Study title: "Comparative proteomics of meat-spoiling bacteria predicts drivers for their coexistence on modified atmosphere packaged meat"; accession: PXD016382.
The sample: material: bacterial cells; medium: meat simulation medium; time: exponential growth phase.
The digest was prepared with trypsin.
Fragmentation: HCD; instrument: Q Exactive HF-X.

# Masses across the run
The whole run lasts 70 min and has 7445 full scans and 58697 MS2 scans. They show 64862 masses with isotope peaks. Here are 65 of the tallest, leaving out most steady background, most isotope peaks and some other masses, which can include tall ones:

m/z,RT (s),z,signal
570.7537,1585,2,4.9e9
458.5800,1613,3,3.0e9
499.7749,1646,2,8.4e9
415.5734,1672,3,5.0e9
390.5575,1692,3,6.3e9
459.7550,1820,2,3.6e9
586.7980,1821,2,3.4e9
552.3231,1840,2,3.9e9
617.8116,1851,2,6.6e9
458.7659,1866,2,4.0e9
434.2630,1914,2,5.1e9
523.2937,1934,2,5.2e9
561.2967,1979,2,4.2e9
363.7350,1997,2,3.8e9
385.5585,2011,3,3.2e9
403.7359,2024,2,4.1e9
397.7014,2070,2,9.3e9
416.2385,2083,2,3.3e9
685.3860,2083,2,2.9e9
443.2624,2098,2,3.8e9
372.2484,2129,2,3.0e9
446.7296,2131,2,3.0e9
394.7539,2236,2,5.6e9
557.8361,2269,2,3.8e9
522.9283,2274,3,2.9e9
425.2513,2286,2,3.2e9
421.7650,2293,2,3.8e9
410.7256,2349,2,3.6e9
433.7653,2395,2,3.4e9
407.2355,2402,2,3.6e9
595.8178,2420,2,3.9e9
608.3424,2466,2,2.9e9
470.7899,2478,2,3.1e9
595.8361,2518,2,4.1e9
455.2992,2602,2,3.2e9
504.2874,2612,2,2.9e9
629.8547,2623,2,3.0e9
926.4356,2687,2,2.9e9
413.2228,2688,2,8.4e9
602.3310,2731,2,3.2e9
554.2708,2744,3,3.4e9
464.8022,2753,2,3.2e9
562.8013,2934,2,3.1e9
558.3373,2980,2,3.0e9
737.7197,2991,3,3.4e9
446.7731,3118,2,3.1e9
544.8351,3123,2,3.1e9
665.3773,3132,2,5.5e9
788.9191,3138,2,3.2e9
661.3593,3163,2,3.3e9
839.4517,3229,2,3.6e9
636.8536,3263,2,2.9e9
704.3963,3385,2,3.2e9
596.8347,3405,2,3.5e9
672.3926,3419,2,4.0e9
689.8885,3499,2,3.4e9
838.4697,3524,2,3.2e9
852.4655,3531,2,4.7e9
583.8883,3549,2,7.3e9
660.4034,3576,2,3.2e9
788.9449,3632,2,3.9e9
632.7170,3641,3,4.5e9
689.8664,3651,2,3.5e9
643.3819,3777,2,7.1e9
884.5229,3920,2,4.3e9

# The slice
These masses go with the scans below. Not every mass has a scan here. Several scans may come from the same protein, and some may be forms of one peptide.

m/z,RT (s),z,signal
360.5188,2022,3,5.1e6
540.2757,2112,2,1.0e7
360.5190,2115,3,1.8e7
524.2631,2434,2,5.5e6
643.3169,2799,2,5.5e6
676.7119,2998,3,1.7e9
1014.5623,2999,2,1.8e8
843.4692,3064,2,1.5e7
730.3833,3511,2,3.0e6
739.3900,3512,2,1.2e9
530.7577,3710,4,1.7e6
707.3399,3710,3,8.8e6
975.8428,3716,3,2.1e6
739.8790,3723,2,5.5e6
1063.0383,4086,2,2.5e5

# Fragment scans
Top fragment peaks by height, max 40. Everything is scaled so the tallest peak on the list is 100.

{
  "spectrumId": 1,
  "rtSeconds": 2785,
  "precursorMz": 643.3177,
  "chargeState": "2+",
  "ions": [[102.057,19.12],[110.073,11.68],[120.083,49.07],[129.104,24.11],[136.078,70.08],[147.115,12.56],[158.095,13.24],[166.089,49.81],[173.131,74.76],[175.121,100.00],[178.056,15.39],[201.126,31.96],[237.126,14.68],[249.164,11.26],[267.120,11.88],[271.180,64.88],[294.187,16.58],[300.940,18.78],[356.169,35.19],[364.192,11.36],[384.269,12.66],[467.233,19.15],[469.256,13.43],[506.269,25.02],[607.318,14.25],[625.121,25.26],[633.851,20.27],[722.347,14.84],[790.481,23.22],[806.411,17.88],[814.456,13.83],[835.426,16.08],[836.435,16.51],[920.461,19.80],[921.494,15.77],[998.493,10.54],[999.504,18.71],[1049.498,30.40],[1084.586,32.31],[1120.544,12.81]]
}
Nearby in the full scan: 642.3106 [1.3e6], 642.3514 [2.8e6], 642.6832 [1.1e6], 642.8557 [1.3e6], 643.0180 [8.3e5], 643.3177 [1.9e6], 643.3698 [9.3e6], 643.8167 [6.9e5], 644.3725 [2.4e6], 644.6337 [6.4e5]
Peak assignments:
102.057  imm(E)
110.073  imm(H)
120.083  imm(F)
166.089  y1
237.126  y2
467.233  b4
722.347  y6
806.411  b7
920.461  b8
1049.498  b9
1120.544  b10
Best candidate: SELHPEINEAF (prob. 99%)
From: Small ribosomal subunit protein uS4 (rpsD, A0A1D2KMZ7)

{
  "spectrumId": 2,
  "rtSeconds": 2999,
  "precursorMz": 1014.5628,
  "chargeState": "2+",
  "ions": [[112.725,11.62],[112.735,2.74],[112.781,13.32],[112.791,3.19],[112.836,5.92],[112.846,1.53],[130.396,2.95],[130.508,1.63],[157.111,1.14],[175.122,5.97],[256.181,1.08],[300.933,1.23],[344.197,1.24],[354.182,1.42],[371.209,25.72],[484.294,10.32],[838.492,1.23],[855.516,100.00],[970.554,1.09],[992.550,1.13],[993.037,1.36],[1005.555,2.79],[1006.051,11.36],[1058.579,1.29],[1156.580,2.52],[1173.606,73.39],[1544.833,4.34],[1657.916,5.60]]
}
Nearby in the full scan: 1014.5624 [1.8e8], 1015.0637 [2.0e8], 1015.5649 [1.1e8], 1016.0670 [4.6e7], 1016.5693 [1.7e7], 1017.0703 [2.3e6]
Peak assignments:
157.111  y1-H2O
175.122  y1
256.181  b2
344.197  y3-NH3
354.182  b3-NH3
371.209  b3
484.294  b4
838.492  y8-NH3
855.516  y8
970.554  y9
1005.555  precursor-H2O++
1006.051  precursor-NH3++
1058.579  b9
1156.580  b10-NH3
1173.606  b10
1544.833  y14
1657.916  y15
Best candidate: RVDIPSYQVDPGQVISVR (prob. 90%)
From: Small ribosomal subunit protein uS4 (rpsD, A0A1D2KMZ7)

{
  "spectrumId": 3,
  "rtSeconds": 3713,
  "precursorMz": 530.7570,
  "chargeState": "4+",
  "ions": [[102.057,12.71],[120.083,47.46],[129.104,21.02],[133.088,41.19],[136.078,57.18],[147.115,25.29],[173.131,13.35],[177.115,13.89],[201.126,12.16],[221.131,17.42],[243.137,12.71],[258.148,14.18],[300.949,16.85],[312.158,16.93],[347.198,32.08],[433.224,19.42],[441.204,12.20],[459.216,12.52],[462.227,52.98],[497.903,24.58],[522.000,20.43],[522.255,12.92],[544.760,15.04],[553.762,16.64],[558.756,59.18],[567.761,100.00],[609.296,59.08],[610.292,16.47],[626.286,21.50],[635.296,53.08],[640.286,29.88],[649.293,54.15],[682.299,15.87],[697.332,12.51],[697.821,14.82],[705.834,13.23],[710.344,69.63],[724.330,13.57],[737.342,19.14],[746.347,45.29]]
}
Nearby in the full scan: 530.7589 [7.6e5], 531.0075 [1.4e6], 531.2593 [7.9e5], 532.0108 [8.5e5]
Peak assignments:
102.057  a1
120.083  imm(F)
129.104  y1-H2O
136.078  imm(Y)
147.115  y1
173.131  int(SL-CO)
201.126  int(SL)
243.137  int(LE)
258.148  y2-H2O
312.158  b3-H2O
347.198  y3
441.204  b4-H2O
459.216  b4
462.227  y4
609.296  y5
697.821  y12++
710.344  y6
737.342  y13-H2O++
746.347  y13++
Best candidate: ESLEVAPAVAEYLTFDAEK plus a calcium ion in place of two protons (+37.947 Da), site not determined (prob. 40%); other (prob. 60%)
From: Small ribosomal subunit protein uS4 (rpsD, A0A1D2KMZ7), if the peptide is right

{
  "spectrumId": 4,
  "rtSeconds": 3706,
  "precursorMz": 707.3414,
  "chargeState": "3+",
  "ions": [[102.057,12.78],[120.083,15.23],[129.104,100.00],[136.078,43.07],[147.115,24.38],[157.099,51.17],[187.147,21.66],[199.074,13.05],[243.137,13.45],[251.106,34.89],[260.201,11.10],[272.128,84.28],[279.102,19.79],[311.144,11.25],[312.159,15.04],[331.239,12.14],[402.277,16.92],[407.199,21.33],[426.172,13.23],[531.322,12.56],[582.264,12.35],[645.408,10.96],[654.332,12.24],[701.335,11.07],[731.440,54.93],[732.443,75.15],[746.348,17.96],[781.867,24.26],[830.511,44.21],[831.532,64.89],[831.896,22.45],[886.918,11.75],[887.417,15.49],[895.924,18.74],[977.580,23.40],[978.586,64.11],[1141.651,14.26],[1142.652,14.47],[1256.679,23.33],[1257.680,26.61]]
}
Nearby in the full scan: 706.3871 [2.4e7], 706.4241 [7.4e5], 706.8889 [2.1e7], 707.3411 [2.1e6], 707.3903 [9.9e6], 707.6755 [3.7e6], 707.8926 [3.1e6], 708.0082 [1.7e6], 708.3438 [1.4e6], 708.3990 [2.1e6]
Peak assignments:
102.057  a1
120.083  imm(F)
136.078  imm(Y)
147.115  y1
199.074  b2-H2O
312.159  b3-H2O
701.335  precursor-H2O+++
746.348  y13++
781.867  y14++
886.918  y16-H2O++
887.417  y16-H2O++ M+1
895.924  y16++
Best candidate: ESLEVAPAVAEYLTFDAEK + a calcium ion in place of two protons (+37.947 Da) (site open) (prob. 30%); other (prob. 70%)
From: Small ribosomal subunit protein uS4 (rpsD, A0A1D2KMZ7), if the peptide is right

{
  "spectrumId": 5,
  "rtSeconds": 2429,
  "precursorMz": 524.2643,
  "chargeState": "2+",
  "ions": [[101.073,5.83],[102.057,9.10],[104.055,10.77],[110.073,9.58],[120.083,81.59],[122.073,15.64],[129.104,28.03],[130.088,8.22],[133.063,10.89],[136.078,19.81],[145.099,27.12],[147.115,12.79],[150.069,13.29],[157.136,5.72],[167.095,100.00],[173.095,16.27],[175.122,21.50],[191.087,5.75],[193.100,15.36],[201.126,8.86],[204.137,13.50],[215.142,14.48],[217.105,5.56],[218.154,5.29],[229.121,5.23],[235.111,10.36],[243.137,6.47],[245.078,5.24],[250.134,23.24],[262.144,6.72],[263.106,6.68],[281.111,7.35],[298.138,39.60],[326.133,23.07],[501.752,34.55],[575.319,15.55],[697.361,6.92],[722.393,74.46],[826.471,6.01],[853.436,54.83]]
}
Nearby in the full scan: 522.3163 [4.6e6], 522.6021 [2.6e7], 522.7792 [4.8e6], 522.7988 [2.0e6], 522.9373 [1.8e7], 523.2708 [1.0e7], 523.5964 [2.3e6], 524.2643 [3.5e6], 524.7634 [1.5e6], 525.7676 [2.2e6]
Peak assignments:
102.057  imm(E)
104.055  imm(M)
110.073  imm(H)
120.083  imm(F)
167.095  a1
175.122  y1
215.142  int(IT)
298.138  a2
326.133  b2
575.319  y5
722.393  y6
853.436  y7
Best candidate: H[Carbamidomethyl]MFGITER (prob. 50%); [Carbamidomethyl]-HMFGITER (prob. 40%)
Localization is not certain.
From: Small ribosomal subunit protein uS4 (rpsD, A0A1D2KMZ7)

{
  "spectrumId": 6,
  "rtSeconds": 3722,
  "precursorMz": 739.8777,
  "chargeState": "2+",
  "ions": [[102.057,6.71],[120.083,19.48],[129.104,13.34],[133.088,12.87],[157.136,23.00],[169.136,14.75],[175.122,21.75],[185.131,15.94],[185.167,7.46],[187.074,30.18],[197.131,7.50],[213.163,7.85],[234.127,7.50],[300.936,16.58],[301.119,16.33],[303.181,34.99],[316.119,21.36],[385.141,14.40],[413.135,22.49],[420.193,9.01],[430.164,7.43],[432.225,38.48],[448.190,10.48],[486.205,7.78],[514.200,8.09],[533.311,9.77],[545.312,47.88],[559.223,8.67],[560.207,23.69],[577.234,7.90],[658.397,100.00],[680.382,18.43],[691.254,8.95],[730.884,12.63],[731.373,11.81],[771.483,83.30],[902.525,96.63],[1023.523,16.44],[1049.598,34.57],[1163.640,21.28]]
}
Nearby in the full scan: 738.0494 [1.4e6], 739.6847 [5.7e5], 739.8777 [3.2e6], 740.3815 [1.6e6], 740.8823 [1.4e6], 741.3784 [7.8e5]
Peak assignments:
102.057  a1
120.083  imm(F)
175.122  y1
187.074  b2
301.119  int(GEN)
303.181  y2
316.119  b3
413.135  b4-NH3
430.164  b4
432.225  y3
448.190  int(GENF)
545.312  y4
559.223  b5-H2O
560.207  b5-NH3
577.234  b5
658.397  y5
691.254  b6-NH3
731.373  precursor-NH3++
771.483  y6
902.525  y7
1049.598  y8
1163.640  y9
Best candidate: Q[Deamidated]GENFMILLEQR (prob. 75%); other (prob. 25%)
From: Small ribosomal subunit protein uS4 (rpsD, A0A1D2KMZ7), if the peptide is right

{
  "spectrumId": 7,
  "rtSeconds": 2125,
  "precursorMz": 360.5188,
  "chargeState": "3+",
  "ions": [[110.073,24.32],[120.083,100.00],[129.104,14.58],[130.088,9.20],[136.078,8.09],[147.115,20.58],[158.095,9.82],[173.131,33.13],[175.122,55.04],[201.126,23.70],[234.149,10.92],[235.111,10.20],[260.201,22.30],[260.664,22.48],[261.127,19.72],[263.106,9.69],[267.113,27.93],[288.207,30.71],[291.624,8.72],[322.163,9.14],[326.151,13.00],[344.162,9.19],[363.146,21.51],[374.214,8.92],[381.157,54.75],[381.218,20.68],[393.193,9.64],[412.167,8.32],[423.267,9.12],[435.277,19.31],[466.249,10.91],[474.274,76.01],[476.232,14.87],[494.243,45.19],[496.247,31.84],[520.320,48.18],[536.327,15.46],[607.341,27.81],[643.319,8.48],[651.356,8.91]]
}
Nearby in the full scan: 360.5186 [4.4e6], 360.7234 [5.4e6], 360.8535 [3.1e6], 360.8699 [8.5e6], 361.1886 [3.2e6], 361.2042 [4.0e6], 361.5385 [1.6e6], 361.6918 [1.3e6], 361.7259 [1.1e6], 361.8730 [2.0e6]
Peak assignments:
110.073  imm(H)
120.083  imm(F)
136.078  imm(Y)
158.095  y1-NH3
175.122  y1
288.207  y2
412.167  b3-NH3
435.277  y3
536.327  y4
651.356  y5
Best candidate: QYHN[Deamidated]TFLR (prob. 98%)
From: Small ribosomal subunit protein uS4 (rpsD, A0A1D2KMZ7)

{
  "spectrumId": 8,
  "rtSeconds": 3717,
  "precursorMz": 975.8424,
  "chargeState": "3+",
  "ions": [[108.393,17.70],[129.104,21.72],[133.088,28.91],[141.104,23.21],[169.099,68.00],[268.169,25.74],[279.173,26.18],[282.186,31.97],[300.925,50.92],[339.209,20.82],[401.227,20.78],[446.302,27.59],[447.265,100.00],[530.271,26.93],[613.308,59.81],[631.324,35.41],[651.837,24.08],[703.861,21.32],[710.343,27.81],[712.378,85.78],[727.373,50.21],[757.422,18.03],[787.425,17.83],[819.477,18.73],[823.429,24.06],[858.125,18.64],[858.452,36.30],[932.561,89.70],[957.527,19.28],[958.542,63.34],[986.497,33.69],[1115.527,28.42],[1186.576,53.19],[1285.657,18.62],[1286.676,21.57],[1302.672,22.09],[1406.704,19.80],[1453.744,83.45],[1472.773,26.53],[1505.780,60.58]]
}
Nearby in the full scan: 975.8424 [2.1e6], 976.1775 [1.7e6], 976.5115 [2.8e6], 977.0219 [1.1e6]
Peak assignments:
129.104  y1-H2O
268.169  int(VAP)
339.209  int(VAPA)
651.837  b12++
710.343  y6
727.373  y13++
823.429  y7
986.497  y8
1115.527  y9
1186.576  y10
1285.657  y11
1302.672  b12
1453.744  y13
1472.773  b14
Best candidate: SLNNSSIKESLEVAPAVAEYLTFDAEK (prob. 90%)
From: Small ribosomal subunit protein uS4 (rpsD, A0A1D2KMZ7)

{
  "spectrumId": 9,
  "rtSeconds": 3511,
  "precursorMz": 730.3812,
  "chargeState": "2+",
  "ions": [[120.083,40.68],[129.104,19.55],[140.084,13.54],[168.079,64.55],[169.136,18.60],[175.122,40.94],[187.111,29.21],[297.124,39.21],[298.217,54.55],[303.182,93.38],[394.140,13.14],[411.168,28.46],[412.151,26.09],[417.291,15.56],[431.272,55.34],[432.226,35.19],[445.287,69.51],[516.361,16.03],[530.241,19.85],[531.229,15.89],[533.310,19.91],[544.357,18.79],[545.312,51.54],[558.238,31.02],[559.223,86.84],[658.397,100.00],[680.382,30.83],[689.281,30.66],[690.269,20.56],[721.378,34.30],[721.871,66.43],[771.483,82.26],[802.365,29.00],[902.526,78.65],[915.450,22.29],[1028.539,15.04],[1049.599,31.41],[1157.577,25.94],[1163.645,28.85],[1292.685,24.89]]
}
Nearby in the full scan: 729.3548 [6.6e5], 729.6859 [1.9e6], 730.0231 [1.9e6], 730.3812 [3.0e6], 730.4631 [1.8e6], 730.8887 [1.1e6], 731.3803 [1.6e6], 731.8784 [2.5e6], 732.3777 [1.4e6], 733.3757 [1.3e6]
Peak assignments:
120.083  imm(F)
168.079  b2-H2O
175.122  y1
297.124  b3
303.182  y2
394.140  b4-NH3
411.168  b4
432.226  y3
530.241  a5
545.312  y4
558.238  b5
658.397  y5
689.281  b6
721.378  precursor-H2O++
721.871  precursor-NH3++
771.483  y6
802.365  b7
902.526  y7
915.450  b8
1028.539  b9
1049.599  y8
1157.577  b10
1163.645  y9
Best candidate: QGE[Dehydrated]NFMILLEQR (prob. 70%); other (prob. 30%)
From: Small ribosomal subunit protein uS4 (rpsD, A0A1D2KMZ7), if the peptide is right

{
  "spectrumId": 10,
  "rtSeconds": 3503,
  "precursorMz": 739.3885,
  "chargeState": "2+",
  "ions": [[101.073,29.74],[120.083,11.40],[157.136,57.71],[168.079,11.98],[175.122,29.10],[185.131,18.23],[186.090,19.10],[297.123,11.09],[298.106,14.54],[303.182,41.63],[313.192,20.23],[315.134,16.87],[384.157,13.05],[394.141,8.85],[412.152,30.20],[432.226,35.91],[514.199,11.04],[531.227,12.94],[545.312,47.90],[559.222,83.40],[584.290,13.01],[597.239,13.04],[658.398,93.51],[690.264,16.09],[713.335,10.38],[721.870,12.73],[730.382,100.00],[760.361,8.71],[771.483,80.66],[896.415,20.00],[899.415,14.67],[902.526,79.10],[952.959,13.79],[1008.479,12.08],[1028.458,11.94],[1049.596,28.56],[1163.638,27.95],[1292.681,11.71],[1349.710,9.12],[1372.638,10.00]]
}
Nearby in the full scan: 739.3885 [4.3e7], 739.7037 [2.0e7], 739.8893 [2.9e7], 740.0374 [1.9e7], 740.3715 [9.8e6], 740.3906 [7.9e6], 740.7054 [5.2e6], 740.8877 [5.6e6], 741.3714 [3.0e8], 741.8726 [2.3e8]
Peak assignments:
101.073  a1
120.083  imm(F)
168.079  b2-H2O
175.122  y1
186.090  b2
297.123  b3-H2O
298.106  b3-NH3
303.182  y2
315.134  b3
412.152  b4-NH3
432.226  y3
545.312  y4
559.222  b5-NH3
658.398  y5
690.264  b6-NH3
730.382  precursor-H2O++
771.483  y6
902.526  y7
1049.596  y8
1163.638  y9
1292.681  y10
1349.710  y11
Best candidate: QGENFMILLEQR (prob. 99%)
From: Small ribosomal subunit protein uS4 (rpsD, A0A1D2KMZ7)
Likely interfering peptide: AIQLSNAFTDKEWEFFDR/3 at m/z 739.70, with b2 185.131, b3 313.192, y4 584.290, y5 713.335, y6 899.415, y7 1028.458, y10 1372.638

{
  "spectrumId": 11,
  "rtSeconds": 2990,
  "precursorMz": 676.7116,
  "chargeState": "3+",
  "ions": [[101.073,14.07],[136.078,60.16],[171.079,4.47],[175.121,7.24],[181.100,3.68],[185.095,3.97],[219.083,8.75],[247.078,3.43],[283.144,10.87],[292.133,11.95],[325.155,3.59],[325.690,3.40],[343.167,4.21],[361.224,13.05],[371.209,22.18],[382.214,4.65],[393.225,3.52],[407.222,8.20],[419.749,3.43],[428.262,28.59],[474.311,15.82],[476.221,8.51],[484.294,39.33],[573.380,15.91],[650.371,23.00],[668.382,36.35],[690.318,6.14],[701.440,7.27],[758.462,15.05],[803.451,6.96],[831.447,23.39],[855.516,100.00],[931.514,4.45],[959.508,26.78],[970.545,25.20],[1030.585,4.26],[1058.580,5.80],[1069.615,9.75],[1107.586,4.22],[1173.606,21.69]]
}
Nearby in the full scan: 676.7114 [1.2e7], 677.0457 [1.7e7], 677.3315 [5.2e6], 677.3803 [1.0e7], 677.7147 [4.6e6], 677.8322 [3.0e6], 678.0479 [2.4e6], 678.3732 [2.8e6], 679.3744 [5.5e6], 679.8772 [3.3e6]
Same neutral mass as scan 2, in a different charge state and at about the same time. Recurring here: that scan's b3, b4, b9, b10, y1, y8 and y9.
Peak assignments:
101.073  imm(Q)
136.078  imm(Y)
175.121  y1
185.095  int(PS)
283.144  int(PGQ)
292.133  int(YQ)
325.690  b6-H2O++
343.167  int(QVD)
361.224  y3
371.209  b3
382.214  int(PGQV)
407.222  b7-H2O++
419.749  y8-NH3++
428.262  y8++
474.311  y4
476.221  int(PSYQ)
484.294  b4
573.380  y5
650.371  b6-H2O
668.382  b6
690.318  int(PSYQVD)
701.440  y6
758.462  y7
803.451  a7
831.447  b7
855.516  y8
931.514  a8
959.508  b8
970.545  y9
1030.585  a9
1058.580  b9
1069.615  y10
1173.606  b10
Best candidate: RVDIPSYQVDPGQVISVR (prob. 99%)
From: Small ribosomal subunit protein uS4 (rpsD, A0A1D2KMZ7)

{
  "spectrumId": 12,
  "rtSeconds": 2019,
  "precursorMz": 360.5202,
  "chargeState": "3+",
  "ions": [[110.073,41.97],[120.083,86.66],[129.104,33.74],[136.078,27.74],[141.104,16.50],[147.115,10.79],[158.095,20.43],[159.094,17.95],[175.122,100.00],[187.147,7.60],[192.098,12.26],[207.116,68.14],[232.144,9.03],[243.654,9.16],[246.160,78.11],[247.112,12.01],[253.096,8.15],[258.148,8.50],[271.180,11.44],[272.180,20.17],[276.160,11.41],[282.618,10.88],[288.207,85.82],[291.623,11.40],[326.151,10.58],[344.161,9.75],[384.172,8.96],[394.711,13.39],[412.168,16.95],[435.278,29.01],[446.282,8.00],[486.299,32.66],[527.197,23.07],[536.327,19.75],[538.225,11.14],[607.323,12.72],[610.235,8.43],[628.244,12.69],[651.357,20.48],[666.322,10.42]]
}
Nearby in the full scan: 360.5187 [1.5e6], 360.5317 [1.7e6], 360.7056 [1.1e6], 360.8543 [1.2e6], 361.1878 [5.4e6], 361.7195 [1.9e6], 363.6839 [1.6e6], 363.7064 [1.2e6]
The same precursor as scan 7, but 2 min earlier. The peaks in common include scan 7's y1, y2, y3, y4 and y5.
Peak assignments:
110.073  imm(H)
120.083  imm(F)
136.078  imm(Y)
158.095  y1-NH3
175.122  y1
253.096  int(HN[Deamidated])
271.180  y2-NH3
288.207  y2
394.711  y6++
412.168  b3-NH3
435.278  y3
527.197  b4-NH3
536.327  y4
628.244  b5-NH3
651.357  y5
Best candidate: QYHN[Deamidated]TFLR (prob. 99%)
From: Small ribosomal subunit protein uS4 (rpsD, A0A1D2KMZ7)

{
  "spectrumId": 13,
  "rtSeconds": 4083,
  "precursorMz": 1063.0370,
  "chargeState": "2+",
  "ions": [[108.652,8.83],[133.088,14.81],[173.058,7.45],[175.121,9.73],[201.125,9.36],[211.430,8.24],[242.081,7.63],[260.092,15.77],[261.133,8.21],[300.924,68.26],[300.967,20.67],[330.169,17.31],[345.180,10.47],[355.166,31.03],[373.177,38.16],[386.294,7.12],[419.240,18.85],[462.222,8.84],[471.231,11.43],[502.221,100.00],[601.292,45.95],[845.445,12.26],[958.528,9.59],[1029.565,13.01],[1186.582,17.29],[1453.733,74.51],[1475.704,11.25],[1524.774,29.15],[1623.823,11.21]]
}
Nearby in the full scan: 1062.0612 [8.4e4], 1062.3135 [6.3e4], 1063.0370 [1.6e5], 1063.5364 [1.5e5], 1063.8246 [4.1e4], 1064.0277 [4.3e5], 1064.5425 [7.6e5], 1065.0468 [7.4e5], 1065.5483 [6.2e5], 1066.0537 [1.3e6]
Peak assignments:
173.058  b1
201.125  int(SL)
242.081  b2-H2O
260.092  b2
330.169  y3-NH3
345.180  a3
355.166  b3-H2O
373.177  b3
462.222  y4
502.221  b4
601.292  b5
1186.582  y10
1453.733  y13
1524.774  y14
1623.823  y15
Best candidate: [Carbamyl]-ESLEVAPAVAEYLTFDAEK (prob. 40%); other (prob. 60%)
From: Small ribosomal subunit protein uS4 (rpsD, A0A1D2KMZ7), if the peptide is right

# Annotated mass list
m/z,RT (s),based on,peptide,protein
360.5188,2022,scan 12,QYHN[Deamidated]TFLR,rpsD
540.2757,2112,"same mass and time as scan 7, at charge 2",QYHN[Deamidated]TFLR,rpsD
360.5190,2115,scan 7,QYHN[Deamidated]TFLR,rpsD
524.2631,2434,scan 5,H[Carbamidomethyl]MFGITER (site uncertain),rpsD
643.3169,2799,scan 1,SELHPEINEAF,rpsD
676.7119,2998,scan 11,RVDIPSYQVDPGQVISVR,rpsD
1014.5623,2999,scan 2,RVDIPSYQVDPGQVISVR,rpsD
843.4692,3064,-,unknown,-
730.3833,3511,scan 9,QGE[Dehydrated]NFMILLEQR (uncertain),"rpsD, if the peptide is right"
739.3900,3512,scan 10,QGENFMILLEQR,rpsD
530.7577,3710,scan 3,"ESLEVAPAVAEYLTFDAEK plus a calcium ion in place of two protons (+37.947 Da), site not determined (only a guess)","rpsD, if the peptide is right"
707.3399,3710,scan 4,ESLEVAPAVAEYLTFDAEK with a calcium ion in place of two protons (+37.947 Da); the site is not settled (only a guess),"rpsD, if the peptide is right"
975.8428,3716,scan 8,SLNNSSIKESLEVAPAVAEYLTFDAEK,rpsD
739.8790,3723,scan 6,Q[Deamidated]GENFMILLEQR (uncertain),"rpsD, if the peptide is right"
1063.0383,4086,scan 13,[Carbamyl]-ESLEVAPAVAEYLTFDAEK (only a guess),"rpsD, if the peptide is right"

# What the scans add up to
- Scans 1, 2, 5, 7, 8, 10, 11 and 12: 6 peptides of Small ribosomal subunit protein uS4 (rpsD, A0A1D2KMZ7). These scans cover residues 59-74, 82-93, 125-142, 145-171 and 183-193 of its 200 residues. Scans 3, 4, 6, 9 and 13 may belong here too.